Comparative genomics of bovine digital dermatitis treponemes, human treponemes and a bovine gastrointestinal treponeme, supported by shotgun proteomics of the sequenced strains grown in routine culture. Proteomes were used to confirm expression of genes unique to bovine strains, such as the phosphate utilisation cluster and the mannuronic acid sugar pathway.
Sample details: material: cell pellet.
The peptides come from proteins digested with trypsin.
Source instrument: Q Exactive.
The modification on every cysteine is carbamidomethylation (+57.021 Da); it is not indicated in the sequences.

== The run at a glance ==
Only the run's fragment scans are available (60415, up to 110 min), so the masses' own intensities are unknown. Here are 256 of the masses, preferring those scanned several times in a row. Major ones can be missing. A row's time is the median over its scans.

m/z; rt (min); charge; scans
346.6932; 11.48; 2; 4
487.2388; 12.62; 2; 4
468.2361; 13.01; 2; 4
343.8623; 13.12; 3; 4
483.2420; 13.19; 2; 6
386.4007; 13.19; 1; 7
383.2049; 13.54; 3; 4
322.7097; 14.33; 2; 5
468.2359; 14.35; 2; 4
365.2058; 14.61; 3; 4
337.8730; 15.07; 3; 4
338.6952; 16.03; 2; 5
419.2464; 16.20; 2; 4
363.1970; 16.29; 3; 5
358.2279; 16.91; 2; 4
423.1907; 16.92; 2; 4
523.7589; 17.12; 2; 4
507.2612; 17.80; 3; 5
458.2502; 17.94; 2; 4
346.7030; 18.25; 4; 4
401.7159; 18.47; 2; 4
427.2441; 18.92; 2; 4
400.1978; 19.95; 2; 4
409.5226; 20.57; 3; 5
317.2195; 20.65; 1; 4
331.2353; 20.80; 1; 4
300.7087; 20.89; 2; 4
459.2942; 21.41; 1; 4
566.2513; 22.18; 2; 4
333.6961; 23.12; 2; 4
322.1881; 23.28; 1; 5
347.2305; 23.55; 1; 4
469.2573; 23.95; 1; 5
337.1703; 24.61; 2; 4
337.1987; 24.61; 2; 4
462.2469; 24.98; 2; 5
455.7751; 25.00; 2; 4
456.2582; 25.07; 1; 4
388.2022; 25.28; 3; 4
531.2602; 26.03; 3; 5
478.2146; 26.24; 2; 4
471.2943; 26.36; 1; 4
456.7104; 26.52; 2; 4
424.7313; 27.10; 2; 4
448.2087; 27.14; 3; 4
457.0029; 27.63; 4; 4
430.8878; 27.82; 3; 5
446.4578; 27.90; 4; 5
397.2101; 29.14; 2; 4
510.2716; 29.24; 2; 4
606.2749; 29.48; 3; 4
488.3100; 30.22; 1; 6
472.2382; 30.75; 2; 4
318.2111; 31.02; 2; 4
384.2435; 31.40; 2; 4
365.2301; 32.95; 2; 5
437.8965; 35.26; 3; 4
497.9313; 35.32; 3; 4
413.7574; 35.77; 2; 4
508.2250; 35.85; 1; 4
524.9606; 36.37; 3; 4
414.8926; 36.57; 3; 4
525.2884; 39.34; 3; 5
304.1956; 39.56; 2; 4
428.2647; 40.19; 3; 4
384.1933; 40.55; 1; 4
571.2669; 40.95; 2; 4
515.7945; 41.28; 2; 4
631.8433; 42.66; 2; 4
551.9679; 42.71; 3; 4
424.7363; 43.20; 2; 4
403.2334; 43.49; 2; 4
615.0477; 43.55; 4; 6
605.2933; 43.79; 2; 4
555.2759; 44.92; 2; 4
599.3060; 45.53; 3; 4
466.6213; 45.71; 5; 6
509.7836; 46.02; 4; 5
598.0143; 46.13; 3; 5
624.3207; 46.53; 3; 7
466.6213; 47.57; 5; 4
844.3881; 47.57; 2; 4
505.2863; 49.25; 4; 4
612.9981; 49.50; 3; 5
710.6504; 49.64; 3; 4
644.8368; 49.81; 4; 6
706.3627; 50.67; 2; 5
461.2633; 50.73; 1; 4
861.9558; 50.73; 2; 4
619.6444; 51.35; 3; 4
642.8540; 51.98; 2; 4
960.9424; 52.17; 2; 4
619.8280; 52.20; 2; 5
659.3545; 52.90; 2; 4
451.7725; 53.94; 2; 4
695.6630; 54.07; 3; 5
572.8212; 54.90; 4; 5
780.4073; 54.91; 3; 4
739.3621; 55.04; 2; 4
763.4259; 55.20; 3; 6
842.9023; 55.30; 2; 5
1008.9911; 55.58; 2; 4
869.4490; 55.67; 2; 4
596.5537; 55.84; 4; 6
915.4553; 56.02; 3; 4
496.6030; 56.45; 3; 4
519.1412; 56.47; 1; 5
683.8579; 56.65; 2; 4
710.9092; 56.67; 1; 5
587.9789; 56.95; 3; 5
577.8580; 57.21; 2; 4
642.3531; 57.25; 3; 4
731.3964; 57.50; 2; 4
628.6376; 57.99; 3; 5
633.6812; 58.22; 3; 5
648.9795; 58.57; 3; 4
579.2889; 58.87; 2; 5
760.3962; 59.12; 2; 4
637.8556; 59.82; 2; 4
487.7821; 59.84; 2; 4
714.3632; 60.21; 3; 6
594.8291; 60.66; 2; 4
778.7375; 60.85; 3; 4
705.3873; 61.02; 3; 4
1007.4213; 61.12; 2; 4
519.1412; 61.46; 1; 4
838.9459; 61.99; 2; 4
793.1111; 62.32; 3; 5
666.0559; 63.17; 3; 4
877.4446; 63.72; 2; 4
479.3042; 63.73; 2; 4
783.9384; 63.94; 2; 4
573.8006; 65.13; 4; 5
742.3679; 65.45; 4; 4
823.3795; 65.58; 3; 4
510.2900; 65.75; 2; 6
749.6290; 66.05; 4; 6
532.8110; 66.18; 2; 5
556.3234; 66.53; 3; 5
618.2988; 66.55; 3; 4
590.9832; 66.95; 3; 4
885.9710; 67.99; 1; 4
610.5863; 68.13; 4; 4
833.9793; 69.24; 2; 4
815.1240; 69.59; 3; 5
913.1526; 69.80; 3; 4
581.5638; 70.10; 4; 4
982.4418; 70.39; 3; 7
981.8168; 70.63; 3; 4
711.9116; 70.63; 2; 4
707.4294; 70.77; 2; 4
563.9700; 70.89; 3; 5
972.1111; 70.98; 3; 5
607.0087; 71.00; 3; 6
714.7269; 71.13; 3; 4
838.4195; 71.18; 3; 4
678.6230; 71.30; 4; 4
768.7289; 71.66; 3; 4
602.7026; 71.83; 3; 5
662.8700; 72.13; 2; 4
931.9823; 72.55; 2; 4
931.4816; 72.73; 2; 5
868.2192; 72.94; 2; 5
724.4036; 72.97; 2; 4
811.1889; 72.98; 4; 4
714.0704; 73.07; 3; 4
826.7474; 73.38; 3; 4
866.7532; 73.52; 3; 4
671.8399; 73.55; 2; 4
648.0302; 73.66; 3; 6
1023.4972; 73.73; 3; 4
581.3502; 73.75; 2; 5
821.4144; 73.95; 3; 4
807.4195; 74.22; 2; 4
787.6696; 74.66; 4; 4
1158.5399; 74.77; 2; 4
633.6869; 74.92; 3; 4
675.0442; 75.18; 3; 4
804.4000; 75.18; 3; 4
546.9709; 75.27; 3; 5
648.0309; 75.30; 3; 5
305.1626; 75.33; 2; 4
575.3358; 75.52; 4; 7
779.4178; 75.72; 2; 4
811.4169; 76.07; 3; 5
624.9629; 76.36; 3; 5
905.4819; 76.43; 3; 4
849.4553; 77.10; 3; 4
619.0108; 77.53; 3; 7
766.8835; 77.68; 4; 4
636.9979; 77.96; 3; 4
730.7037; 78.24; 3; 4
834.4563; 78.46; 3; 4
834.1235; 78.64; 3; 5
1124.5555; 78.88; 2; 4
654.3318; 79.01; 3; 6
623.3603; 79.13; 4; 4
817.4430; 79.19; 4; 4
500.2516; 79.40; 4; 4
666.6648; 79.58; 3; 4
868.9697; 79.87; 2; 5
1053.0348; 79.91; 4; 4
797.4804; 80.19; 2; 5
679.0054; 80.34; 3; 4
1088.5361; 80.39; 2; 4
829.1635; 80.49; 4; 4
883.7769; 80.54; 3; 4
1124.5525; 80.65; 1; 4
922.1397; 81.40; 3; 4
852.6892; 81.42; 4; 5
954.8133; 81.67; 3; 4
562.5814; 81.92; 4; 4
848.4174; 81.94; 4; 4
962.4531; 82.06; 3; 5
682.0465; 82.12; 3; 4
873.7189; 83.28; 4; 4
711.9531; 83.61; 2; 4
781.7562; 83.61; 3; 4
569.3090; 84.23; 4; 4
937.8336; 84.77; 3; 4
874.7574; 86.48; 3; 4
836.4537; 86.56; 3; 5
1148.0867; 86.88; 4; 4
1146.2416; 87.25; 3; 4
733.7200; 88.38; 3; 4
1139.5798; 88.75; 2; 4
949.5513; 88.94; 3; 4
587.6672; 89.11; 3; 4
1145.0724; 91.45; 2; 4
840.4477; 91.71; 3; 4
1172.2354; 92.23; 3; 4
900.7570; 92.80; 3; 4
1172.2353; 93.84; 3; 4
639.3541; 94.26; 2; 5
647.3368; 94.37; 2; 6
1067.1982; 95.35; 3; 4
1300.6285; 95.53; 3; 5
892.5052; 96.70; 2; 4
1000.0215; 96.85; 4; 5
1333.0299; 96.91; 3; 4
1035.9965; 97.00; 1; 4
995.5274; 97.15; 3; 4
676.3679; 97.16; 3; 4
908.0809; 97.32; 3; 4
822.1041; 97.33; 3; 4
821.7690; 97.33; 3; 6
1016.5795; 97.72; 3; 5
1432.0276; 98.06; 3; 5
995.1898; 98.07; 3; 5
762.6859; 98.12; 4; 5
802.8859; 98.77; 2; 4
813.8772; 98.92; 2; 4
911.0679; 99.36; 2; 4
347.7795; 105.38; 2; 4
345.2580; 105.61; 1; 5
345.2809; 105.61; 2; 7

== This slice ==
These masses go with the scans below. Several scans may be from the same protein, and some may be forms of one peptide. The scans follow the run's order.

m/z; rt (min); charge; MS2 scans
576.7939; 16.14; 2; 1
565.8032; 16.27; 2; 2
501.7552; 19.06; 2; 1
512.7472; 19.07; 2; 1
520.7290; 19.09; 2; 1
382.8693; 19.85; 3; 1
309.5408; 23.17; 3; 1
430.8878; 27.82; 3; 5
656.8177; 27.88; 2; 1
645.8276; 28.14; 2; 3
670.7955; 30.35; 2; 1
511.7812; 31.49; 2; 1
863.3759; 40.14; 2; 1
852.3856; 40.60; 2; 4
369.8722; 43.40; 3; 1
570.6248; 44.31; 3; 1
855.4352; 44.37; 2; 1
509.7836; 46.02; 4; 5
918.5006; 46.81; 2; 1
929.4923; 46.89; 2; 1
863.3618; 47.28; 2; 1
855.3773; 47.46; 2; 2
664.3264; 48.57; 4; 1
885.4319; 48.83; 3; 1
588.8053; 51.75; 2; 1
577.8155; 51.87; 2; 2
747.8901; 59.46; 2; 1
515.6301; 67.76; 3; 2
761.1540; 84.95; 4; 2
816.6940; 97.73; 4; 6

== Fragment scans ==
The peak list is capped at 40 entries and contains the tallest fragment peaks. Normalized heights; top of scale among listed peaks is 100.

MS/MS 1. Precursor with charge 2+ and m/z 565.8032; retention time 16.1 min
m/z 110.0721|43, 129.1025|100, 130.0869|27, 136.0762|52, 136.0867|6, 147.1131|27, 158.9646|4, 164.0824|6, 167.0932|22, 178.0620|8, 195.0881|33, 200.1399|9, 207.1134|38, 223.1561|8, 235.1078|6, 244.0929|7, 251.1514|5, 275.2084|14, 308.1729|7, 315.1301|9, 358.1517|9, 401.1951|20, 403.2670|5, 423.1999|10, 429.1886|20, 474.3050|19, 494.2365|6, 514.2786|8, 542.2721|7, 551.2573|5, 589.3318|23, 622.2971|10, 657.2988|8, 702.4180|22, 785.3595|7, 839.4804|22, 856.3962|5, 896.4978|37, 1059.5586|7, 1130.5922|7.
Peak annotations: 110.0721 (immonium H), 129.1025 (y1-H2O), 130.0869 (y1-NH3), 136.0762 (immonium Y), 147.1131 (y1), 167.0932 (internal GH-CO), 195.0881 (internal GH), 200.1399 (internal AK), 207.1134 (a2), 223.1561 (internal HI-CO), 235.1078 (b2), 244.0929 (internal DAG), 251.1514 (internal HI), 275.2084 (y2), 308.1729 (internal GHI), 315.1301 (internal DAGA), 358.1517 (internal YGH), 401.1951 (a4), 403.2670 (y4), 423.1999 (internal GHID), 429.1886 (b4), 474.3050 (y5), 514.2786 (a5), 542.2721 (b5), 589.3318 (y6), 657.2988 (b6), 702.4180 (y7), 785.3595 (b8), 839.4804 (y8), 856.3962 (b9), 896.4978 (y9), 1059.5586 (y10), 1130.5922 (p)
First choice: AYGHIDAGAKK
Certainty: 0.99
From: Glyceraldehyde-3-phosphate dehydrogenase (gapA, A0A0B7GZA6, Treponema phagedenis)

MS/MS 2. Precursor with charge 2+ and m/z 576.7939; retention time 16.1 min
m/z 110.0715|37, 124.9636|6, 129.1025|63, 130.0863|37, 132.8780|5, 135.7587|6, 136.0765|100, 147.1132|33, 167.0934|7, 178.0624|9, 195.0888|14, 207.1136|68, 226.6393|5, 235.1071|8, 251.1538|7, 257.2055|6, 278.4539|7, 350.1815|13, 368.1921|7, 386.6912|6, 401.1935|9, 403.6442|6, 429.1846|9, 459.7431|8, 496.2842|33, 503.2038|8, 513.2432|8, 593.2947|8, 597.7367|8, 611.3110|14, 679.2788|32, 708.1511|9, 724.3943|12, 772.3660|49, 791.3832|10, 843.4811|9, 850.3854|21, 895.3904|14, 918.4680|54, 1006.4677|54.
Against scan 1, this peptide measures about 21.98 Da heavier. Shared peaks include that scan's b2, b4 and y1. Shifted by that mass: scan 1's b6 to 679.2788, y6 to 611.3110, y7 to 724.3943, y9 to 918.4680.
Peak annotations: 110.0715 (immonium H), 129.1025 (y1-H2O), 130.0863 (y1-NH3), 136.0765 (immonium Y), 147.1132 (y1), 167.0934 (internal GH-CO), 195.0888 (internal GH), 207.1136 (a2), 235.1071 (b2), 401.1935 (a4), 429.1846 (b4), 459.7431 (y9++), 593.2947 (y6-H2O), 611.3110 (y6), 679.2788 (b6), 724.3943 (y7), 918.4680 (y9), 1006.4677 (b10)
First choice: AYGHIDAGAKK + a sodium ion in place of a proton (+21.982 Da) (site open)
Certainty: 0.90
From: Glyceraldehyde-3-phosphate dehydrogenase (gapA, A0A0B7GZA6, Treponema phagedenis)

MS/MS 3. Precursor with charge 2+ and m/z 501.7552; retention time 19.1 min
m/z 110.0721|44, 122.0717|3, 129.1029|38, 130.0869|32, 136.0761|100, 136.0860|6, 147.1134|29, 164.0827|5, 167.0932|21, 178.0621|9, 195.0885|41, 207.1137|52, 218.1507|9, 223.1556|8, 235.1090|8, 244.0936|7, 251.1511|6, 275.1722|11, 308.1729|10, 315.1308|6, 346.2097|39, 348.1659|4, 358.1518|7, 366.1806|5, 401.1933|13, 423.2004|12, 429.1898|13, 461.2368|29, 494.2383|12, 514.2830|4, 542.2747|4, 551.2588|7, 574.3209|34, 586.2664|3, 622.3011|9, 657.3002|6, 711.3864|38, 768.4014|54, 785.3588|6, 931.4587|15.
Compared with scan 1, the neutral mass is about 128.10 Da lighter. Recurring here: that scan's b2, b4, b5, b6, b8 and y1. Moved by the same mass: scan 1's y4 to 275.1722 (y3 here), y5 to 346.2097 (y4 here), y6 to 461.2368 (y5 here), y7 to 574.3209 (y6 here), y8 to 711.3864 (y7 here).
Peak annotations: 110.0721 (immonium H), 129.1029 (y1-H2O), 130.0869 (y1-NH3), 136.0761 (immonium Y), 147.1134 (y1), 167.0932 (internal GH-CO), 195.0885 (internal GH), 207.1137 (a2), 218.1507 (y2), 223.1556 (internal HI-CO), 235.1090 (b2), 244.0936 (internal DAG), 251.1511 (internal HI), 275.1722 (y3), 308.1729 (internal GHI), 315.1308 (internal DAGA), 346.2097 (y4), 358.1518 (internal YGH), 366.1806 (internal HID), 401.1933 (a4), 423.2004 (internal GHID), 429.1898 (b4), 461.2368 (y5), 514.2830 (a5), 542.2747 (b5), 574.3209 (y6), 657.3002 (b6), 711.3864 (y7), 768.4014 (y8), 785.3588 (b8), 931.4587 (y9)
First choice: AYGHIDAGAK
Certainty: 0.99
From: Glyceraldehyde-3-phosphate dehydrogenase (gapA, A0A0B7GZA6, Treponema phagedenis)

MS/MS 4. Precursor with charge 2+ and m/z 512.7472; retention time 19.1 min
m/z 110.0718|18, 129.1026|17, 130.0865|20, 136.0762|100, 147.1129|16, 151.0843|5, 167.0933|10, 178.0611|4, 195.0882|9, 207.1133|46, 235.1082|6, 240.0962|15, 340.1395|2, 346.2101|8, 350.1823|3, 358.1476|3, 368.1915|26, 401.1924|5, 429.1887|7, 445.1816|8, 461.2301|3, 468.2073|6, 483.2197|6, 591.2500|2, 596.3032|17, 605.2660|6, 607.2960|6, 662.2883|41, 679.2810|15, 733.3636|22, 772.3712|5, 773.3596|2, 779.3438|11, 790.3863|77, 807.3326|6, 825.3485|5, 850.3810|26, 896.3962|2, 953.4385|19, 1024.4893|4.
Relative to scan 3, the neutral mass is about 21.98 Da heavier. Recurring here: scan 3's b2, b4, y1 and y4. Moved by the same mass: scan 3's b6 to 679.2810, b8 to 807.3326, y5 to 483.2197, y6 to 596.3032, y7 to 733.3636.
Peak annotations: 110.0718 (immonium H), 129.1026 (y1-H2O), 130.0865 (y1-NH3), 136.0762 (immonium Y), 147.1129 (y1), 167.0933 (internal GH-CO), 195.0882 (internal GH), 207.1133 (a2), 235.1082 (b2), 340.1395 (b6++), 346.2101 (y4), 401.1924 (a4), 429.1887 (b4), 445.1816 (internal GHID(+21.98)), 483.2197 (y5), 596.3032 (y6), 679.2810 (b6), 733.3636 (y7), 772.3712 (y8-H2O), 773.3596 (y8-NH3), 779.3438 (a8), 790.3863 (y8), 807.3326 (b8), 953.4385 (y9), 1024.4893 (p)
First choice: AYGHIDAGAK with a sodium ion in place of a proton (+21.982 Da); the site is not settled
Certainty: 0.90
From: Glyceraldehyde-3-phosphate dehydrogenase (gapA, A0A0B7GZA6, Treponema phagedenis)

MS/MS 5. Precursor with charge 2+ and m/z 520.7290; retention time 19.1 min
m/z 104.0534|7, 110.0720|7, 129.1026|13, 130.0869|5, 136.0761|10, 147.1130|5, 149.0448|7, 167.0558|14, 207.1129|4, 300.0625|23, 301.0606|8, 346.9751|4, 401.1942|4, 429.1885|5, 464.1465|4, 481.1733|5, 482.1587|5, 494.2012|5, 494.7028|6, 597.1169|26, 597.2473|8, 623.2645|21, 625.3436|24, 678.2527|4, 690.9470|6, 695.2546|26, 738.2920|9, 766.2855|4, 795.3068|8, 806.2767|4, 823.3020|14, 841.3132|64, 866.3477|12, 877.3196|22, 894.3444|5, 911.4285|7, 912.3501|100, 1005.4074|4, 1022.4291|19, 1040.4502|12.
Against scan 3, the neutral mass is about 37.95 Da heavier. Recurring here: scan 3's b4 and y1. Moved by the same mass: scan 3's b8 to 823.3020.
Peak annotations: 110.0720 (immonium H), 129.1026 (y1-H2O), 130.0869 (y1-NH3), 136.0761 (immonium Y), 147.1130 (y1), 207.1129 (a2), 401.1942 (a4), 429.1885 (b4), 481.1733 (y5-H2O), 482.1587 (y5-NH3), 738.2920 (a7), 766.2855 (b7), 795.3068 (a8), 823.3020 (b8), 866.3477 (a9), 894.3444 (b9), 1040.4502 (p)
First choice: AYGHIDAGAK with a calcium ion in place of two protons (+37.947 Da) (unlocalised)
Certainty: 0.75
From: Glyceraldehyde-3-phosphate dehydrogenase (gapA, A0A0B7GZA6, Treponema phagedenis), if the peptide is right

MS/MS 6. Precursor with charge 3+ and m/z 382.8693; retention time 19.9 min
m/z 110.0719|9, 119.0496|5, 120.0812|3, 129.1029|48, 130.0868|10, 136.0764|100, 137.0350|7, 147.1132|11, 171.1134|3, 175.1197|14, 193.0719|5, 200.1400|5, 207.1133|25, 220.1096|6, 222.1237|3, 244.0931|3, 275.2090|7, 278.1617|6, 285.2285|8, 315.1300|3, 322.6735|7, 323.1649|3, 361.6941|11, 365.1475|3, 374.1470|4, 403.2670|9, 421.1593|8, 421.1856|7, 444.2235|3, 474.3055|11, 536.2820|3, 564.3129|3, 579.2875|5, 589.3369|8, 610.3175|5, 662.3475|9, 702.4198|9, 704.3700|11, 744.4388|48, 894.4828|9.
Relative to scan 1, the neutral mass is about 15.99 Da heavier. Recurring here: that scan's y1, y2, y4, y5, y6 and y7.
Peak annotations: 110.0719 (immonium H), 129.1029 (y1-H2O), 130.0868 (y1-NH3), 136.0764 (immonium Y), 147.1132 (y1), 200.1400 (internal AK), 207.1133 (a2), 244.0931 (internal DAG), 275.2090 (y2), 315.1300 (internal DAGA), 374.1470 (internal YGH(+15.99)), 403.2670 (y4), 474.3055 (y5), 589.3369 (y6), 702.4198 (y7), 894.4828 (y9-H2O)
First choice: AYGH(+15.99)IDAGAKK
Certainty: 0.70
From: Glyceraldehyde-3-phosphate dehydrogenase (gapA, A0A0B7GZA6, Treponema phagedenis), if the peptide is right

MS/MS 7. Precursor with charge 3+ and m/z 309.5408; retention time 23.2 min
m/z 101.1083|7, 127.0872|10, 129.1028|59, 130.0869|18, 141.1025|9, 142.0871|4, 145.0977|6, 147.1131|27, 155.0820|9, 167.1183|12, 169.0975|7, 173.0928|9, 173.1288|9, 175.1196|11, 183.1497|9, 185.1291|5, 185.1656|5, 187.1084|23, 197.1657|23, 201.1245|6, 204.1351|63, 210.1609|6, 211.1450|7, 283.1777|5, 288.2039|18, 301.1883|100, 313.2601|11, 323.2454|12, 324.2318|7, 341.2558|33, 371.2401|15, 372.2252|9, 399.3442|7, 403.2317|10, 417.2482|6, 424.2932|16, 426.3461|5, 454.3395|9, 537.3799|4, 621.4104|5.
Peak annotations: 101.1083 (a1), 127.0872 (internal PG-CO), 129.1028 (y1-H2O), 130.0869 (y1-NH3), 141.1025 (internal AP-CO), 145.0977 (internal TA-CO), 147.1131 (y1), 155.0820 (internal PG), 169.0975 (internal AP), 173.0928 (internal TA), 187.1084 (y2-NH3), 204.1351 (y2), 210.1609 (b2-H2O), 211.1450 (b2-NH3), 283.1777 (y3-H2O), 301.1883 (y3), 313.2601 (a3), 323.2454 (b3-H2O), 324.2318 (b3-NH3), 341.2558 (b3), 372.2252 (y4), 426.3461 (a4), 454.3395 (b4), 537.3799 (b5-H2O)
First choice: KVIITAPGK
Certainty: 0.99
From: Glyceraldehyde-3-phosphate dehydrogenase (gapA, A0A0B7GZA6, Treponema phagedenis)

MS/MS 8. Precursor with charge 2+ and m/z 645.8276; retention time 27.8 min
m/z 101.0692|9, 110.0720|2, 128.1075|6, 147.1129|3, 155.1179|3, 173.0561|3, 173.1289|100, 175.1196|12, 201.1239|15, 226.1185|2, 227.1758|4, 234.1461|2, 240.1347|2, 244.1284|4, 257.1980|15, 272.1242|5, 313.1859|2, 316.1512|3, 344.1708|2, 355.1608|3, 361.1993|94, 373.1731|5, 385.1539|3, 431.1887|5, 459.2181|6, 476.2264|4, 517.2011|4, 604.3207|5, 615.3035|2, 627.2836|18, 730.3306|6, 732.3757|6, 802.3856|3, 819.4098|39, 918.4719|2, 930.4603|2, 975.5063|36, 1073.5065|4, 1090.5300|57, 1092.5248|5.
Peak annotations: 173.0561 (internal DG), 173.1289 (a2), 175.1196 (y1), 201.1239 (b2), 244.1284 (internal KD), 272.1242 (internal VDG), 316.1512 (b3), 344.1708 (y2-NH3), 355.1608 (b4-H2O), 361.1993 (y2), 373.1731 (b4), 459.2181 (internal SQKD), 476.2264 (y3), 604.3207 (y4), 732.3757 (y5), 802.3856 (y6-NH3), 819.4098 (y6), 930.4603 (b9), 975.5063 (y8), 1073.5065 (y9-NH3), 1090.5300 (y9)
First choice: TVDGVSQKDWR
Certainty: 0.99
From: Glyceraldehyde-3-phosphate dehydrogenase (gapA, A0A0B7GZA6, Treponema phagedenis)

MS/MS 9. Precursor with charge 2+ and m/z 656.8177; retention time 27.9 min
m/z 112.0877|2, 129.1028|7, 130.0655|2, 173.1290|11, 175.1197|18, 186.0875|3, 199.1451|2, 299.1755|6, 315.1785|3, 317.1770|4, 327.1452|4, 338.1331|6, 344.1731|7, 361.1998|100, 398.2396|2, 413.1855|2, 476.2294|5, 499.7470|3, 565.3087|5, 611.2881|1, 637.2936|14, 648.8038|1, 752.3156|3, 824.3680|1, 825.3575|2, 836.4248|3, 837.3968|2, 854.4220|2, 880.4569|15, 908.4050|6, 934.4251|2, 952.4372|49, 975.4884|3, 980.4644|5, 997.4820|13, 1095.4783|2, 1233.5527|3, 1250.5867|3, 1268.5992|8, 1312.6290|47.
Peak annotations: 112.0877 (immonium R-NH3), 173.1290 (a2), 175.1197 (y1), 338.1331 (b3), 344.1731 (y2-NH3), 361.1998 (y2), 476.2294 (y3), 934.4251 (b9-H2O), 952.4372 (b9), 1095.4783 (y9-NH3), 1312.6290 (p)
First choice: TVDGVSQKDWR + a sodium ion in place of a proton (+21.982 Da) (site open)
Certainty: 0.40
From: Glyceraldehyde-3-phosphate dehydrogenase (gapA, A0A0B7GZA6, Treponema phagedenis), if the peptide is right

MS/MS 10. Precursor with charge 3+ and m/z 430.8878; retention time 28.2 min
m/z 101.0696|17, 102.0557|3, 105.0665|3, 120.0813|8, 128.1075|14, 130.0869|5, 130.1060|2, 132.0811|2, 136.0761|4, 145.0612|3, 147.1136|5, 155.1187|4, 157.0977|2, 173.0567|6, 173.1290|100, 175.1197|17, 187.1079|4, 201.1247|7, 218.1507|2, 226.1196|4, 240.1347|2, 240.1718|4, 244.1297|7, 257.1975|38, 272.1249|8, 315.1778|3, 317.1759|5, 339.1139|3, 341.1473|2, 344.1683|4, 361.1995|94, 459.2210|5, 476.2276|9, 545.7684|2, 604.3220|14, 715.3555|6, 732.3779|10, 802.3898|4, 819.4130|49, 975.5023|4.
Same neutral mass as scan 8, in a different charge state and at about the same time. The peaks in common include that scan's b2, y1, y2, y3, y4, y5, y6 and y8.
Peak annotations: 145.0612 (internal DG-CO), 157.0977 (internal GV), 173.0567 (internal DG), 173.1290 (a2), 175.1197 (y1), 187.1079 (internal VS), 201.1247 (b2), 244.1297 (internal KD), 272.1249 (internal VDG), 361.1995 (y2), 459.2210 (internal SQKD), 476.2276 (y3), 545.7684 (y9++), 604.3220 (y4), 715.3555 (y5-NH3), 732.3779 (y5), 802.3898 (y6-NH3), 819.4130 (y6), 975.5023 (y8)
First choice: TVDGVSQKDWR
Certainty: 0.99
From: Glyceraldehyde-3-phosphate dehydrogenase (gapA, A0A0B7GZA6, Treponema phagedenis)

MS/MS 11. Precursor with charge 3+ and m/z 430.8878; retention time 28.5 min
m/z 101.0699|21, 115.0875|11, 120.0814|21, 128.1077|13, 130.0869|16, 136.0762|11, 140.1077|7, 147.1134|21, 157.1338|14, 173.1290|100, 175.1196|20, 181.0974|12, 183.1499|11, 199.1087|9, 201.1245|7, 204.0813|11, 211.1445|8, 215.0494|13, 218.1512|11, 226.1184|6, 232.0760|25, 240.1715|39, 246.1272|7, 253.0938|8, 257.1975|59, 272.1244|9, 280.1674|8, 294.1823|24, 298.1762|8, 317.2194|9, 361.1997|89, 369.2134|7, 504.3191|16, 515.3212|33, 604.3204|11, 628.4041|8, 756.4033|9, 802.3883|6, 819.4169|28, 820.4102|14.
Same precursor as scan 10 and at about the same time. Recurring here: that scan's b2, y1, y2, y4 and y6.
Peak annotations: 101.0699 (immonium Q), 173.1290 (a2), 175.1196 (y1), 201.1245 (b2), 272.1244 (internal VDG), 361.1997 (y2), 604.3204 (y4), 802.3883 (y6-NH3), 819.4169 (y6)
First choice: TVDGVSQKDWR
Certainty: 0.99
From: Glyceraldehyde-3-phosphate dehydrogenase (gapA, A0A0B7GZA6, Treponema phagedenis)

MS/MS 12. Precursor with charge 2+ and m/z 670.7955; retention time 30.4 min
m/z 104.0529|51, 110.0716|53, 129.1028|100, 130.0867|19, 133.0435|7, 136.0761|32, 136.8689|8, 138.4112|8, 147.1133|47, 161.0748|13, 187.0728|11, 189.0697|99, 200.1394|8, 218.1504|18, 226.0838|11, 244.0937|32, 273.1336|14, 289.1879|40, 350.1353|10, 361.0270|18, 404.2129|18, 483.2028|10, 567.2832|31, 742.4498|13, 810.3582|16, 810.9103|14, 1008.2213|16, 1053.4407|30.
Peak annotations: 104.0529 (immonium M), 129.1028 (y1-H2O), 130.0867 (y1-NH3), 136.0761 (immonium Y), 147.1133 (y1), 161.0748 (a2), 187.0728 (internal DA), 189.0697 (b2), 200.1394 (y2-H2O), 218.1504 (y2), 226.0838 (internal NE-H2O), 244.0937 (internal NE), 289.1879 (y3), 350.1353 (internal YDA), 404.2129 (y4), 567.2832 (y5), 810.3582 (y7), 1053.4407 (y9)
First choice: MGVNENEYDAAK
Certainty: 0.99
From: Glyceraldehyde-3-phosphate dehydrogenase (gapA, A0A0B7GZA6, Treponema phagedenis)

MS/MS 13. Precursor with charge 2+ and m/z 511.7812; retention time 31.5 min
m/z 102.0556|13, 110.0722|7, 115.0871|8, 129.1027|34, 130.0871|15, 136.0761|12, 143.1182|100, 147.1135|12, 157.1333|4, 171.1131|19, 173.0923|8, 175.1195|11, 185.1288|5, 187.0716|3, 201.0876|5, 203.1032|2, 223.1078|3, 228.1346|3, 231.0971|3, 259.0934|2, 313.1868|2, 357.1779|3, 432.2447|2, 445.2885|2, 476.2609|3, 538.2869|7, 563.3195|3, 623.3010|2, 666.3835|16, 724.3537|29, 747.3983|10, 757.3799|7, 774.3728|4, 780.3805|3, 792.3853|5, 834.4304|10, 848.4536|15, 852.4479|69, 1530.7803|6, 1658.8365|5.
Peak annotations: none
First choice: unidentified

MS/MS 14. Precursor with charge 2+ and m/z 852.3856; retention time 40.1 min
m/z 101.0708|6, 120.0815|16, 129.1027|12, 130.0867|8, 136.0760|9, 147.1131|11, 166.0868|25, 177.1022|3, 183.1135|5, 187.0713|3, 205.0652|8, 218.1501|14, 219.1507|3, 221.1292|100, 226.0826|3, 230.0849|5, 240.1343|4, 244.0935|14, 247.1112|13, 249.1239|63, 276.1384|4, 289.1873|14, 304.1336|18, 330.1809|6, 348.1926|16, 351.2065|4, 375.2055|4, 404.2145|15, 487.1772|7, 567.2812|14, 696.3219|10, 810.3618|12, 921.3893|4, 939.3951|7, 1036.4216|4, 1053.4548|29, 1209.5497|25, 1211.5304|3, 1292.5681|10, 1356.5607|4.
Relative to scan 12, this peptide measures about 363.18 Da heavier. Recurring here: that scan's y1, y2, y3, y4, y5, y7 and y9.
Peak annotations: 120.0815 (immonium F), 129.1027 (y1-H2O), 130.0867 (y1-NH3), 136.0760 (immonium Y), 147.1131 (y1), 187.0713 (internal DA), 205.0652 (internal M(+15.99)G), 218.1501 (y2), 221.1292 (a2), 226.0826 (internal NE-H2O), 244.0935 (internal NE), 247.1112 (internal VM(+15.99)), 249.1239 (b2), 289.1873 (y3), 304.1336 (internal VM(+15.99)G), 330.1809 (b3-H2O), 348.1926 (b3), 404.2145 (y4), 487.1772 (internal NENE), 567.2812 (y5), 696.3219 (y6), 810.3618 (y7), 921.3893 (y8-H2O), 1036.4216 (y9-NH3), 1053.4548 (y9), 1209.5497 (y11)
First choice: TFVM(+15.99)GVNENEYDAAK
Certainty: 0.99
From: Glyceraldehyde-3-phosphate dehydrogenase (gapA, A0A0B7GZA6, Treponema phagedenis)

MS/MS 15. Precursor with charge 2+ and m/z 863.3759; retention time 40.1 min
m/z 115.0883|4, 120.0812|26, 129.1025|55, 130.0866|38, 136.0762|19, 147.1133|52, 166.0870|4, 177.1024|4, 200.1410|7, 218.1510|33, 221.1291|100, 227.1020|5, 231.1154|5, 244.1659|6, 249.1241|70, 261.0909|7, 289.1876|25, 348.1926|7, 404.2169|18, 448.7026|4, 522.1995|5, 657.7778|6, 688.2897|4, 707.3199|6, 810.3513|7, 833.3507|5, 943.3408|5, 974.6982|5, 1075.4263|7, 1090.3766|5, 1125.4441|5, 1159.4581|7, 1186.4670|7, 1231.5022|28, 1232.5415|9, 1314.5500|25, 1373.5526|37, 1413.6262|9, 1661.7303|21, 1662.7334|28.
Compared with scan 14, the neutral mass is about 21.98 Da heavier. Shared peaks include that scan's b2, b3, y1, y2, y3, y4 and y7. Shifted by that mass: scan 14's y9 to 1075.4263.
Peak annotations: 120.0812 (immonium F), 129.1025 (y1-H2O), 130.0866 (y1-NH3), 136.0762 (immonium Y), 147.1133 (y1), 200.1410 (y2-H2O), 218.1510 (y2), 221.1291 (a2), 231.1154 (b2-H2O), 249.1241 (b2), 289.1876 (y3), 348.1926 (b3), 404.2169 (y4), 810.3513 (y7), 1075.4263 (y9), 1159.4581 (b10), 1231.5022 (y11), 1413.6262 (y13-CH4SO)
First choice: TFVM(+15.99)GVNENEYDAAK, carrying a sodium ion in place of a proton (+21.982 Da) at an undetermined site
Certainty: 0.90
From: Glyceraldehyde-3-phosphate dehydrogenase (gapA, A0A0B7GZA6, Treponema phagedenis)

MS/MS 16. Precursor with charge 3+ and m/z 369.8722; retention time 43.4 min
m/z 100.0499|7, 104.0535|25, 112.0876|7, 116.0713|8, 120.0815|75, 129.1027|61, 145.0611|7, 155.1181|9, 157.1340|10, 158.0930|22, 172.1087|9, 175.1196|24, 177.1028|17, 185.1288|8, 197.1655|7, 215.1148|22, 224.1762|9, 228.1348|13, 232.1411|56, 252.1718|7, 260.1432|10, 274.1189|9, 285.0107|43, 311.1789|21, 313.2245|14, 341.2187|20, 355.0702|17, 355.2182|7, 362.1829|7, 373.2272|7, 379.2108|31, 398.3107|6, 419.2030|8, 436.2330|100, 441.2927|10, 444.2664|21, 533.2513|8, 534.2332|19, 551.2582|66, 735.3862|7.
Peak annotations: 104.0535 (immonium M), 112.0876 (immonium R-NH3), 120.0815 (immonium F), 157.1340 (internal IA-CO), 158.0930 (y1-NH3), 175.1196 (y1), 185.1288 (internal IA), 215.1148 (y2-NH3), 232.1411 (y2), 260.1432 (b2), 313.2245 (internal KIA), 355.2182 (b3-H2O), 362.1829 (y3-NH3), 373.2272 (b3), 379.2108 (y3), 419.2030 (y4-NH3), 436.2330 (y4), 444.2664 (b4), 534.2332 (y5-NH3), 551.2582 (y5), 735.3862 (y7)
First choice: MKIAIN(+0.98)GFGR
Certainty: 0.98
From: Glyceraldehyde-3-phosphate dehydrogenase (gapA, A0A0B7GZA6, Treponema phagedenis)

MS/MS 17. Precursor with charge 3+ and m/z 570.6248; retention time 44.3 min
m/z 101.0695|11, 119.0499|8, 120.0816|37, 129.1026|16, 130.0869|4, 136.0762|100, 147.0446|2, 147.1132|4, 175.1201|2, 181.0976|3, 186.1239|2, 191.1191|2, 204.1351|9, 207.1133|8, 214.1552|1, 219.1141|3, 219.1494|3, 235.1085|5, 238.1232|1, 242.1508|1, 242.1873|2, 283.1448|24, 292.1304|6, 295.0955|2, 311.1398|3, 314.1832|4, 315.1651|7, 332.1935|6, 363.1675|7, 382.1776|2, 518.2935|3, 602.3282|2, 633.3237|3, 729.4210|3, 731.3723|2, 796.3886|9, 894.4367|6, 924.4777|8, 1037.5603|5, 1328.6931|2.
Peak annotations: 120.0816 (immonium F), 129.1026 (y1-H2O), 130.0869 (y1-NH3), 136.0762 (immonium Y), 147.1132 (y1), 186.1239 (y2-H2O), 191.1191 (internal FA-CO), 204.1351 (y2), 207.1133 (internal AY-CO), 214.1552 (internal QL-CO), 219.1141 (internal FA), 235.1085 (internal AY), 242.1508 (internal QL), 242.1873 (internal LK), 283.1448 (a2), 292.1304 (internal YQ), 311.1398 (b2), 314.1832 (y3-H2O), 315.1651 (y3-NH3), 332.1935 (y3), 363.1675 (internal AYQ), 382.1776 (b3), 518.2935 (y5), 633.3237 (y6), 796.3886 (y7), 924.4777 (y8), 1037.5603 (y9), 1328.6931 (y11)
First choice: YFAYQLKYDSVQGK
Certainty: 0.99
From: Glyceraldehyde-3-phosphate dehydrogenase (gapA, A0A0B7GZA6, Treponema phagedenis)

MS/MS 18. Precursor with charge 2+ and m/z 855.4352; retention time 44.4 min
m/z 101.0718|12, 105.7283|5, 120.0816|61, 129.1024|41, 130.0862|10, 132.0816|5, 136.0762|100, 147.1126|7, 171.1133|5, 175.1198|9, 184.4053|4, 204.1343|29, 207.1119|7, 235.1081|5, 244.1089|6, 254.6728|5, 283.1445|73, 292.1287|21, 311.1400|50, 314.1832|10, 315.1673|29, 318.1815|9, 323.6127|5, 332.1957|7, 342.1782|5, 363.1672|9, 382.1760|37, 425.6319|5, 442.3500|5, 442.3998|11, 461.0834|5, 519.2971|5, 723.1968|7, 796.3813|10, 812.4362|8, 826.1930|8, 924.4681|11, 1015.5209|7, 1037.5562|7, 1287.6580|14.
Same neutral mass as scan 17, at another charge and at about the same time. Recurring here: scan 17's b2, b3, y1, y2, y3, y7, y8 and y9.
Peak annotations: 101.0718 (immonium Q), 120.0816 (immonium F), 129.1024 (y1-H2O), 130.0862 (y1-NH3), 136.0762 (immonium Y), 147.1126 (y1), 204.1343 (y2), 207.1119 (internal AY-CO), 235.1081 (internal AY), 283.1445 (a2), 292.1287 (internal YQ), 311.1400 (b2), 314.1832 (y3-H2O), 315.1673 (y3-NH3), 332.1957 (y3), 363.1672 (internal AYQ), 382.1760 (b3), 796.3813 (y7), 924.4681 (y8), 1037.5562 (y9)
First choice: YFAYQLKYDSVQGK
Certainty: 0.99
From: Glyceraldehyde-3-phosphate dehydrogenase (gapA, A0A0B7GZA6, Treponema phagedenis)

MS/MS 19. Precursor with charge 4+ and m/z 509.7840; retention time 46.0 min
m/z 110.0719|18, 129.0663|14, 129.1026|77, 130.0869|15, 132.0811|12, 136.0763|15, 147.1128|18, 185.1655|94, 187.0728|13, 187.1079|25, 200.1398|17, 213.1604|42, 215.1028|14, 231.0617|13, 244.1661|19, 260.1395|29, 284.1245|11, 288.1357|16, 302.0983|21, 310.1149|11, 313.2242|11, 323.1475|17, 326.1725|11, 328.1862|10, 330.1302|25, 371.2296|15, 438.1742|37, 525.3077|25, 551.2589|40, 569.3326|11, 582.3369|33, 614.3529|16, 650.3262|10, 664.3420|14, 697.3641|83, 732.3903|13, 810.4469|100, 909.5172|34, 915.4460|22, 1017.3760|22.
Peak annotations: 110.0719 (immonium H), 129.1026 (y1-H2O), 130.0869 (y1-NH3), 147.1128 (y1), 200.1398 (b2), 302.0983 (internal ADD), 310.1149 (internal N(+0.98)GH), 313.2242 (b3), 323.1475 (internal GHQ), 328.1862 (internal DVL), 330.1302 (internal DDV), 371.2296 (y3-NH3), 438.1742 (internal N(+0.98)GHQ), 582.3369 (y5), 614.3529 (b6), 697.3641 (y6), 810.4469 (y7), 909.5172 (y8), 915.4460 (b9)
First choice: AKIETAADDVLVIN(+0.98)GHQIK
Certainty: 0.98
From: Glyceraldehyde-3-phosphate dehydrogenase (gapA, A0A0B7GZA6, Treponema phagedenis)

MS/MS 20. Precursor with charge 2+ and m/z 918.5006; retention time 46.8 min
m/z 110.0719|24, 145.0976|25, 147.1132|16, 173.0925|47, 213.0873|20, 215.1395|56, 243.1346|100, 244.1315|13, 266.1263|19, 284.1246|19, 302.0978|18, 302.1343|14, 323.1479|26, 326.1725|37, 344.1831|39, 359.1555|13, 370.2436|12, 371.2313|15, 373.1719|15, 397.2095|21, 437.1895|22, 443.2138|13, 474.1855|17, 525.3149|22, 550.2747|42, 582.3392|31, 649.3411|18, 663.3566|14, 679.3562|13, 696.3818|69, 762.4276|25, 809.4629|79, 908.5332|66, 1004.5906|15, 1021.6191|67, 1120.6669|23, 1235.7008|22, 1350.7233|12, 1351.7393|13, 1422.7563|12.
Peak annotations: 110.0719 (immonium H), 145.0976 (internal TA-CO), 147.1132 (y1), 173.0925 (internal TA), 215.1395 (a2), 243.1346 (b2), 244.1315 (internal TAA), 266.1263 (internal HQ), 284.1246 (internal ETA-H2O), 302.0978 (internal ADD), 302.1343 (internal ETA), 323.1479 (internal GHQ), 326.1725 (b3-H2O), 344.1831 (b3), 359.1555 (internal TAAD), 370.2436 (y3-H2O), 371.2313 (y3-NH3), 373.1719 (internal ETAA), 397.2095 (b4-H2O), 437.1895 (internal NGHQ), 443.2138 (internal DDVL), 525.3149 (y4), 582.3392 (y5), 679.3562 (y6-NH3), 696.3818 (y6), 809.4629 (y7), 908.5332 (y8), 1004.5906 (y9-NH3), 1021.6191 (y9), 1235.7008 (y11)
First choice: IETAADDVLVINGHQIK
Certainty: 0.99
From: Glyceraldehyde-3-phosphate dehydrogenase (gapA, A0A0B7GZA6, Treponema phagedenis)

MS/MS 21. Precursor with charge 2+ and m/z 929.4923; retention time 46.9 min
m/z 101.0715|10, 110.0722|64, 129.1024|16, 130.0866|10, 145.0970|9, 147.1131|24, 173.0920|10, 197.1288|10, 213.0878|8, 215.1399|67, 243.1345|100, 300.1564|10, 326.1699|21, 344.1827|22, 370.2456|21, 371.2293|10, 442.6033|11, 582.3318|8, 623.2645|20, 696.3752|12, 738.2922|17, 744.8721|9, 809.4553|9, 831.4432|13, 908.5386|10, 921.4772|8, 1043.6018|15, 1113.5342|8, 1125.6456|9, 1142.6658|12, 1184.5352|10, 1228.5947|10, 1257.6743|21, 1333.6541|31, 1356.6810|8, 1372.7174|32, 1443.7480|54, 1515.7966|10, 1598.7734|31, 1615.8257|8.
Relative to scan 20, this peptide measures about 21.98 Da heavier. Recurring here: scan 20's b2, b3, y1, y5, y6, y7 and y8. Moved by the same mass: that scan's y11 to 1257.6743.
Peak annotations: 101.0715 (immonium Q), 110.0722 (immonium H), 129.1024 (y1-H2O), 130.0866 (y1-NH3), 145.0970 (internal TA-CO), 147.1131 (y1), 173.0920 (internal TA), 215.1399 (a2), 243.1345 (b2), 326.1699 (b3-H2O), 344.1827 (b3), 370.2456 (y3-H2O), 371.2293 (y3-NH3), 582.3318 (y5), 696.3752 (y6), 738.2922 (b7), 809.4553 (y7), 908.5386 (y8), 1257.6743 (y11), 1333.6541 (b13), 1372.7174 (y12), 1443.7480 (y13), 1598.7734 (b15), 1615.8257 (y15)
First choice: IETAADDVLVINGHQIK with a sodium ion in place of a proton (+21.982 Da); the site is not settled
Certainty: 0.90
From: Glyceraldehyde-3-phosphate dehydrogenase (gapA, A0A0B7GZA6, Treponema phagedenis)

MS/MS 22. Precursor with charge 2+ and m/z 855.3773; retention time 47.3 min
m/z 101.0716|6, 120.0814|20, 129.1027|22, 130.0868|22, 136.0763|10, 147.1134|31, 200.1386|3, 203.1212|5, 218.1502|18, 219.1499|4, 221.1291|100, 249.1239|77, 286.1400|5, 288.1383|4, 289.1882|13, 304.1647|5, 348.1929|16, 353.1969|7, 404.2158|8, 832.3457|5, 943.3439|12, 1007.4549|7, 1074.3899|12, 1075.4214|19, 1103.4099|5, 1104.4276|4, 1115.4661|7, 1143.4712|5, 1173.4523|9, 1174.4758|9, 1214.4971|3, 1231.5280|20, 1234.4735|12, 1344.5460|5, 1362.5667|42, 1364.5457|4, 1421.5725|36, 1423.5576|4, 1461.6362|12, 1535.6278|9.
Against scan 15, the neutral mass is about 16.00 Da lighter. The peaks in common include that scan's b2, b3, y1, y2, y3, y4 and y11. Moved by the same mass: scan 15's b10 to 1143.4712.
Peak annotations: 120.0814 (immonium F), 129.1027 (y1-H2O), 130.0868 (y1-NH3), 136.0763 (immonium Y), 147.1134 (y1), 200.1386 (y2-H2O), 218.1502 (y2), 221.1291 (a2), 249.1239 (b2), 288.1383 (internal VMG), 289.1882 (y3), 348.1929 (b3), 404.2158 (y4), 832.3457 (y7), 1143.4712 (b10), 1214.4971 (y11-NH3), 1231.5280 (y11), 1344.5460 (y12-H2O), 1362.5667 (y12), 1421.5725 (b12), 1461.6362 (y13)
First choice: TFVMGVNENEYDAAK with a sodium ion in place of a proton (+21.982 Da) (unlocalised)
Certainty: 0.90
From: Glyceraldehyde-3-phosphate dehydrogenase (gapA, A0A0B7GZA6, Treponema phagedenis)

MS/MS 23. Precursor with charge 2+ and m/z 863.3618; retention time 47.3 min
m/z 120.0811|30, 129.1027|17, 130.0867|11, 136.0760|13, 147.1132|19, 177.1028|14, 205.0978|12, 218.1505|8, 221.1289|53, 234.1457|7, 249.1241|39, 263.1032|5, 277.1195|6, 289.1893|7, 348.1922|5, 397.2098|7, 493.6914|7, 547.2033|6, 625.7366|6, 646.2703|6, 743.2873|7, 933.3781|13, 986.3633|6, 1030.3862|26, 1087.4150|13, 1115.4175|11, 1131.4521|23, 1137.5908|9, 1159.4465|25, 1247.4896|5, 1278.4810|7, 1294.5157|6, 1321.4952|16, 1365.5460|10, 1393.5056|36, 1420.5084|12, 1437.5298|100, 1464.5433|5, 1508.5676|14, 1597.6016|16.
Compared with scan 22, the neutral mass is about 15.97 Da heavier. Recurring here: that scan's b2, b3, y1, y2 and y3. Shifted by that mass: that scan's b10 to 1159.4465, b12 to 1437.5298, y11 to 1247.4896.
Peak annotations: 120.0811 (immonium F), 129.1027 (y1-H2O), 130.0867 (y1-NH3), 136.0760 (immonium Y), 147.1132 (y1), 218.1505 (y2), 221.1289 (a2), 249.1241 (b2), 289.1893 (y3), 348.1922 (b3), 1131.4521 (a10), 1159.4465 (b10), 1247.4896 (y11), 1420.5084 (b12-NH3), 1437.5298 (b12), 1508.5676 (b13)
First choice: TFVMGVNENEYDAAK, carrying a calcium ion in place of two protons (+37.947 Da) at an undetermined site
Certainty: 0.90
From: Glyceraldehyde-3-phosphate dehydrogenase (gapA, A0A0B7GZA6, Treponema phagedenis)

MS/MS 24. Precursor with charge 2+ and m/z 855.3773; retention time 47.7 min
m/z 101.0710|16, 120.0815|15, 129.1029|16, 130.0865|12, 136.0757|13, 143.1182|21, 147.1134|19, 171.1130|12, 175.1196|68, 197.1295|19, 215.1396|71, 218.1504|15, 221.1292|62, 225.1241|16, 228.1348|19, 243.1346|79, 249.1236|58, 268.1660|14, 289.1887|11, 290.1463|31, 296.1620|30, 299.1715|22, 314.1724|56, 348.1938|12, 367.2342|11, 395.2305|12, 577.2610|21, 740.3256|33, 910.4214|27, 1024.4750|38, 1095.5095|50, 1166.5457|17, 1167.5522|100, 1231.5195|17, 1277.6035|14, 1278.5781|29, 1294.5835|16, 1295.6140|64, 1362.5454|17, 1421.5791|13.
Peak annotations: 120.0815 (immonium F), 129.1029 (y1-H2O), 130.0865 (y1-NH3), 136.0757 (immonium Y), 147.1134 (y1), 218.1504 (y2), 221.1292 (a2), 249.1236 (b2), 289.1887 (y3), 348.1938 (b3), 1231.5195 (y11), 1362.5454 (y12), 1421.5791 (b12)
First choice: TFVMGVNENEYDAAK + a sodium ion in place of a proton (+21.982 Da) (site open)
Certainty: 0.40
From: Glyceraldehyde-3-phosphate dehydrogenase (gapA, A0A0B7GZA6, Treponema phagedenis), if the peptide is right

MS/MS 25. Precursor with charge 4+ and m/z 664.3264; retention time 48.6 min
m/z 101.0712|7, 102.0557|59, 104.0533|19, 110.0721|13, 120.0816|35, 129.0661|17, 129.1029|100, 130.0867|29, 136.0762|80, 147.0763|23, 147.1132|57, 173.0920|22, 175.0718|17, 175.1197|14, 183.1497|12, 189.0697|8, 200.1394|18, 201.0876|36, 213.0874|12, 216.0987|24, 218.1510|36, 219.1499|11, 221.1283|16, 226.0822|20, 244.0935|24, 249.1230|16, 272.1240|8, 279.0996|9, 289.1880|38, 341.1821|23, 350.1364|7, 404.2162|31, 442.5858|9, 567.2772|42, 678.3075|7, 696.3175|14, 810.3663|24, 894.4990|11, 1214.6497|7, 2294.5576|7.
Against scan 12, the neutral mass is about 1313.70 Da heavier. Recurring here: that scan's y1, y2, y3, y4, y5 and y7.
Peak annotations: 102.0557 (immonium E), 104.0533 (immonium M), 120.0816 (immonium F), 129.1029 (y1-H2O), 130.0867 (y1-NH3), 136.0762 (immonium Y), 147.0763 (a2), 147.1132 (y1), 175.0718 (b2), 189.0697 (internal MG), 200.1394 (y2-H2O), 213.0874 (internal PD), 216.0987 (internal NE-CO), 218.1510 (y2), 221.1283 (internal TF-CO), 226.0822 (internal NE-H2O), 244.0935 (internal NE), 249.1230 (internal TF), 279.0996 (internal YD), 289.1880 (y3), 341.1821 (internal PDK), 350.1364 (internal YDA), 404.2162 (y4), 567.2772 (y5), 678.3075 (y6-H2O), 696.3175 (y6), 810.3663 (y7)
First choice: SSNPDKPIKTFVMGVNENEYDAAK
Certainty: 0.90
From: Glyceraldehyde-3-phosphate dehydrogenase (gapA, A0A0B7GZA6, Treponema phagedenis)

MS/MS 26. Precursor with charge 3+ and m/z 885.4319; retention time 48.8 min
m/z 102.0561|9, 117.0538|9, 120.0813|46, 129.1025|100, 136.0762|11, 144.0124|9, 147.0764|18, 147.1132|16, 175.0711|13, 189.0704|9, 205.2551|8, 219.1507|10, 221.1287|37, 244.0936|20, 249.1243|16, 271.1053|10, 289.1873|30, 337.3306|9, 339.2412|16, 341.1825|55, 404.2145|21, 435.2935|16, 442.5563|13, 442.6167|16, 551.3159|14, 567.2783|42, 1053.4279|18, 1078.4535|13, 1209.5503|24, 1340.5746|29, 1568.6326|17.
Same neutral mass as scan 25, at another charge and at about the same time. Shared peaks include scan 25's b2, y1, y3, y4 and y5.
Peak annotations: 102.0561 (immonium E), 120.0813 (immonium F), 129.1025 (y1-H2O), 136.0762 (immonium Y), 147.0764 (a2), 147.1132 (y1), 175.0711 (b2), 189.0704 (internal MG), 221.1287 (internal TF-CO), 244.0936 (internal NE), 249.1243 (internal TF), 271.1053 (b3-H2O), 289.1873 (y3), 339.2412 (internal KPI), 341.1825 (internal PDK), 404.2145 (y4), 551.3159 (internal PDKPI), 567.2783 (y5), 1209.5503 (y11), 1340.5746 (y12)
First choice: SSNPDKPIKTFVMGVNENEYDAAK
Certainty: 0.90
From: Glyceraldehyde-3-phosphate dehydrogenase (gapA, A0A0B7GZA6, Treponema phagedenis)

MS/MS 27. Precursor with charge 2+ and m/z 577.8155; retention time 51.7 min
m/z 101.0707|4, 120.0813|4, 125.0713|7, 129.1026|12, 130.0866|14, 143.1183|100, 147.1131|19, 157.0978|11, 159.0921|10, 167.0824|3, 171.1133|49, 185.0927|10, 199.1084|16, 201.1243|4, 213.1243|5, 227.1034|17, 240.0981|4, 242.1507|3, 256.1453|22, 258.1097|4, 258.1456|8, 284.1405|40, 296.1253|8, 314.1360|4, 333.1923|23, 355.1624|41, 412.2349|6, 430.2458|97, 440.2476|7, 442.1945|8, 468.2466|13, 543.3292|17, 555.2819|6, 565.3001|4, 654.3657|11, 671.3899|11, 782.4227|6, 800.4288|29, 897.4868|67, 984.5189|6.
Peak annotations: 101.0707 (immonium Q), 129.1026 (y1-H2O), 130.0866 (y1-NH3), 143.1183 (a2), 147.1131 (y1), 157.0978 (internal SP-CO), 159.0921 (immonium W), 167.0824 (internal SP-H2O), 171.1133 (b2), 185.0927 (internal SP), 199.1084 (internal PE-CO), 201.1243 (internal LS), 227.1034 (internal PE), 240.0981 (internal EQ-H2O), 242.1507 (internal QL), 256.1453 (internal PW-CO), 258.1097 (internal EQ), 258.1456 (b3), 284.1405 (internal PW), 296.1253 (internal SPE-H2O), 314.1360 (internal SPE), 333.1923 (y2), 355.1624 (internal PEQ), 412.2349 (y3-H2O), 430.2458 (y3), 442.1945 (internal SPEQ), 468.2466 (internal PEQL), 543.3292 (y4), 565.3001 (internal PEQLP), 654.3657 (y5-NH3), 671.3899 (y5), 782.4227 (y6-H2O), 800.4288 (y6), 897.4868 (y7), 984.5189 (y8)
First choice: GLSPEQLPWK
Certainty: 0.99
From: Glyceraldehyde-3-phosphate dehydrogenase (gapA, A0A0B7GZA6, Treponema phagedenis)

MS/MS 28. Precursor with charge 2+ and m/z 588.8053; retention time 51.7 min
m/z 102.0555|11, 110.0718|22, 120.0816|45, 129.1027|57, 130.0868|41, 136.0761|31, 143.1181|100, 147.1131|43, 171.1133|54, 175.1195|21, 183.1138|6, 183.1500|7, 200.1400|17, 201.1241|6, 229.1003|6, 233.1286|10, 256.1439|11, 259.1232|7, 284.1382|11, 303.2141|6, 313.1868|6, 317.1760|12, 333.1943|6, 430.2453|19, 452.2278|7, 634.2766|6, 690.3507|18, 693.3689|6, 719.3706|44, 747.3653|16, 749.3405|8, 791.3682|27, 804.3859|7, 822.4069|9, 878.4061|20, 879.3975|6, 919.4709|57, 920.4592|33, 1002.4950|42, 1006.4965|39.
Against scan 27, the neutral mass is about 21.98 Da heavier. Recurring here: that scan's b2, y1, y2 and y3. Moved by the same mass: scan 27's y6 to 822.4069, y7 to 919.4709, y8 to 1006.4965.
Peak annotations: 129.1027 (y1-H2O), 130.0868 (y1-NH3), 143.1181 (a2), 147.1131 (y1), 171.1133 (b2), 183.1138 (internal LS-H2O), 201.1241 (internal LS), 256.1439 (internal PW-CO), 284.1382 (internal PW), 333.1943 (y2), 430.2453 (y3), 634.2766 (b6), 719.3706 (a7), 747.3653 (b7), 822.4069 (y6), 919.4709 (y7), 1006.4965 (y8)
First choice: GLSPEQLPWK with a sodium ion in place of a proton (+21.982 Da); the site is not settled
Certainty: 0.90
From: Glyceraldehyde-3-phosphate dehydrogenase (gapA, A0A0B7GZA6, Treponema phagedenis)

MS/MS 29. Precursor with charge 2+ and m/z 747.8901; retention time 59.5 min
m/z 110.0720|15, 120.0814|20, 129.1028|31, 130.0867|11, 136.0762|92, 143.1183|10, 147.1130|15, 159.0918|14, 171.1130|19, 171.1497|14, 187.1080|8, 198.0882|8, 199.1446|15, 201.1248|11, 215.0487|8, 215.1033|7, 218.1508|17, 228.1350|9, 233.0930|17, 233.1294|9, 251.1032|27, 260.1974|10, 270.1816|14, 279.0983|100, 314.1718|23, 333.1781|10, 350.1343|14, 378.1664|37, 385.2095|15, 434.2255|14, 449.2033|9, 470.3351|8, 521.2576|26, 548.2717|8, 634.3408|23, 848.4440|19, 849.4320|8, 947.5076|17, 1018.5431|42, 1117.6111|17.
Peak annotations: 129.1028 (y1-H2O), 130.0867 (y1-NH3), 136.0762 (immonium Y), 143.1183 (internal VA-CO), 147.1130 (y1), 171.1130 (internal VA), 171.1497 (internal VV-CO), 187.1080 (internal DV-CO), 199.1446 (internal VV), 201.1248 (y2-NH3), 215.1033 (internal DV), 218.1508 (y2), 251.1032 (a2), 270.1816 (internal VVA), 279.0983 (b2), 314.1718 (internal DVV), 333.1781 (y3), 378.1664 (b3), 385.2095 (internal DVVA), 434.2255 (y4), 521.2576 (y5), 548.2717 (b5), 634.3408 (y6), 848.4440 (y8), 947.5076 (y9), 1018.5431 (y10), 1117.6111 (y11)
First choice: YDVVAVVDLSTDAK
Certainty: 0.99
From: Glyceraldehyde-3-phosphate dehydrogenase (gapA, A0A0B7GZA6, Treponema phagedenis)

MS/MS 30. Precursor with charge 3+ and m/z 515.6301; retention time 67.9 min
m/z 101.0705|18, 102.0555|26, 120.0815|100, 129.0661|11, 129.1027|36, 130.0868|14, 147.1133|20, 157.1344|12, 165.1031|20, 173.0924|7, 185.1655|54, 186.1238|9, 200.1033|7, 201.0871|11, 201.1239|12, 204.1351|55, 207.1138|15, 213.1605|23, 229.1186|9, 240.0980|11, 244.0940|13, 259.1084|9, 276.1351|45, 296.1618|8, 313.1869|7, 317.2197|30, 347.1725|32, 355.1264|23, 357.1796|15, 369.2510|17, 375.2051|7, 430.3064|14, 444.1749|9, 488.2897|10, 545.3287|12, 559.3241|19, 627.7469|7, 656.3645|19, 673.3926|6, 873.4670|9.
Peak annotations: 101.0705 (immonium Q), 102.0555 (immonium E), 120.0815 (immonium F), 129.1027 (y1-H2O), 130.0868 (y1-NH3), 147.1133 (y1), 173.0924 (internal AE-CO), 185.1655 (a2), 186.1238 (y2-H2O), 200.1033 (internal QA), 201.0871 (internal AE), 201.1239 (internal DL-CO), 204.1351 (y2), 213.1605 (b2), 229.1186 (internal DL), 244.0940 (internal QD), 276.1351 (internal FQ), 313.1869 (internal QAL), 317.2197 (y3), 347.1725 (internal FQA), 357.1796 (internal QDL), 375.2051 (internal VFQ), 430.3064 (y4), 444.1749 (internal AEQD), 488.2897 (b4), 545.3287 (y5), 559.3241 (b5), 656.3645 (y6-NH3), 673.3926 (y6), 873.4670 (y8)
First choice: LVFQALAEQDLLGK
Certainty: 0.99
From: Glyceraldehyde-3-phosphate dehydrogenase (gapA, A0A0B7GZA6, Treponema phagedenis)

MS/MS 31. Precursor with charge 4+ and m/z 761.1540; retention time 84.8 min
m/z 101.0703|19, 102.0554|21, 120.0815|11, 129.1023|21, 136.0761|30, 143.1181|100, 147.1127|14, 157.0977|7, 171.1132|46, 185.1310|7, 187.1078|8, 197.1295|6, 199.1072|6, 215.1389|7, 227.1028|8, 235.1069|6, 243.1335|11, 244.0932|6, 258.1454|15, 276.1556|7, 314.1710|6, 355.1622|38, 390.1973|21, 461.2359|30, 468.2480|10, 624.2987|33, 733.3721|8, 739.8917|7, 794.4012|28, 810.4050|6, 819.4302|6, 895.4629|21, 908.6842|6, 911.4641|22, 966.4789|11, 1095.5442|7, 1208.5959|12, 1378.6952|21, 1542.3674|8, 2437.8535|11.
Compared with scan 27, this peptide measures about 1886.97 Da heavier. Recurring here: that scan's b2, b3 and y1.
Peak annotations: 101.0703 (immonium Q), 102.0554 (immonium E), 129.1023 (y1-H2O), 136.0761 (immonium Y), 143.1181 (a2), 147.1127 (y1), 157.0977 (internal GV), 171.1132 (b2), 199.1072 (internal PE-CO), 215.1389 (internal IE-CO), 227.1028 (internal PE), 235.1069 (internal YA), 243.1335 (internal IE), 244.0932 (internal NE), 258.1454 (b3), 276.1556 (y2), 314.1710 (internal VDV), 355.1622 (internal PEQ), 390.1973 (y3), 461.2359 (y4), 468.2480 (internal PEQL), 624.2987 (y5), 794.4012 (y7), 895.4629 (y8), 966.4789 (y9), 1095.5442 (y10)
First choice: GLSPEQLPWKDLGVDVVIEATGIYANEK
Certainty: 0.90
From: Glyceraldehyde-3-phosphate dehydrogenase (gapA, A0A0B7GZA6, Treponema phagedenis)

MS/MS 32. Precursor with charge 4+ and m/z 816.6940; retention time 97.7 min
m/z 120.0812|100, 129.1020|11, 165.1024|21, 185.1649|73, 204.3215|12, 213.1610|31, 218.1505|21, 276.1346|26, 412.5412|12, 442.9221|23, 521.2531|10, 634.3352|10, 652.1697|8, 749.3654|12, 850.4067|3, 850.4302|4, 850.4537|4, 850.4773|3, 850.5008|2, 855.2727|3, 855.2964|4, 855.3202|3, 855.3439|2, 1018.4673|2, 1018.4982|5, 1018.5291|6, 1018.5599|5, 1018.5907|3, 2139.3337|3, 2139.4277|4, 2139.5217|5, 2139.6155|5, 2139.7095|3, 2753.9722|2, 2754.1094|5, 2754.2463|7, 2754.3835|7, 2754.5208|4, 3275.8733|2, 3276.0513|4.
Relative to scan 29, this peptide measures about 1768.98 Da heavier. Shared peaks include scan 29's y2, y5, y6 and y10.
Peak annotations: 120.0812 (immonium F), 129.1020 (y1-H2O), 185.1649 (a2), 213.1610 (b2), 218.1505 (y2), 276.1346 (internal FQ), 521.2531 (y5), 634.3352 (y6), 749.3654 (y7), 1018.5291 (y10), 1018.5599 (y19++)
First choice: LVFQALAEQDLLGKDKYDVVAVVDLSTDAK
Certainty: 0.60
From: Glyceraldehyde-3-phosphate dehydrogenase (gapA, A0A0B7GZA6, Treponema phagedenis), if the peptide is right

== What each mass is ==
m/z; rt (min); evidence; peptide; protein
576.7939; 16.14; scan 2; AYGHIDAGAKK, carrying a sodium ion in place of a proton (+21.982 Da) at an undetermined site; gapA
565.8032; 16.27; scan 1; AYGHIDAGAKK; gapA
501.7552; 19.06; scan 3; AYGHIDAGAK; gapA
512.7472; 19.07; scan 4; AYGHIDAGAK and a sodium ion in place of a proton (+21.982 Da), position not fixed by the fragments; gapA
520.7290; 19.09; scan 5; AYGHIDAGAK with a calcium ion in place of two protons (+37.947 Da) (unlocalised) (uncertain); gapA, if the peptide is right
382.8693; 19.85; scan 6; AYGH(+15.99)IDAGAKK (uncertain); gapA, if the peptide is right
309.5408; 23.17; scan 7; KVIITAPGK; gapA
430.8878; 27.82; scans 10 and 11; TVDGVSQKDWR; gapA
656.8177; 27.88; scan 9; TVDGVSQKDWR plus a sodium ion in place of a proton (+21.982 Da), site not determined (only a guess); gapA, if the peptide is right
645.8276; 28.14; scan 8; TVDGVSQKDWR; gapA
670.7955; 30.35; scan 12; MGVNENEYDAAK; gapA
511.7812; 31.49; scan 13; unlabelled; -
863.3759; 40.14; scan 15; TFVM(+15.99)GVNENEYDAAK with a sodium ion in place of a proton (+21.982 Da); the site is not settled; gapA
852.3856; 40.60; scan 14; TFVM(+15.99)GVNENEYDAAK; gapA
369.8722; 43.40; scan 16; MKIAIN(+0.98)GFGR; gapA
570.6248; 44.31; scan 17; YFAYQLKYDSVQGK; gapA
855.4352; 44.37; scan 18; YFAYQLKYDSVQGK; gapA
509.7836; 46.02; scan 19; AKIETAADDVLVIN(+0.98)GHQIK; gapA
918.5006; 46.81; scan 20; IETAADDVLVINGHQIK; gapA
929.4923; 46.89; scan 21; IETAADDVLVINGHQIK and a sodium ion in place of a proton (+21.982 Da), position not fixed by the fragments; gapA
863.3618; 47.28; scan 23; TFVMGVNENEYDAAK + a calcium ion in place of two protons (+37.947 Da) (site open); gapA
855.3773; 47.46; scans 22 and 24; TFVMGVNENEYDAAK plus a sodium ion in place of a proton (+21.982 Da), site not determined; gapA
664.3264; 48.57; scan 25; SSNPDKPIKTFVMGVNENEYDAAK; gapA
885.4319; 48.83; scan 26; SSNPDKPIKTFVMGVNENEYDAAK; gapA
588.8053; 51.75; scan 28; GLSPEQLPWK with a sodium ion in place of a proton (+21.982 Da) (unlocalised); gapA
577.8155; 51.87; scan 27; GLSPEQLPWK; gapA
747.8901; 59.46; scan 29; YDVVAVVDLSTDAK; gapA
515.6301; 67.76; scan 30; LVFQALAEQDLLGK; gapA
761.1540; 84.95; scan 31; GLSPEQLPWKDLGVDVVIEATGIYANEK; gapA
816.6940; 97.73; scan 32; LVFQALAEQDLLGKDKYDVVAVVDLSTDAK (uncertain); gapA, if the peptide is right

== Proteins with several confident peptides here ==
- Scans 1, 2, 3, 4, 7, 8, 10, 11, 12, 14, 15, 16, 17, 18, 19, 20, 21, 22, 23, 25, 26, 27, 28, 29, 30 and 31: 15 peptides of Glyceraldehyde-3-phosphate dehydrogenase (gapA, A0A0B7GZA6, Treponema phagedenis). These scans cover residues 1-10, 14-27, 30-57, 60-78, 84-154 and 199-209 of its 350 residues. Scans 5, 6, 9, 24 and 32 may belong here too.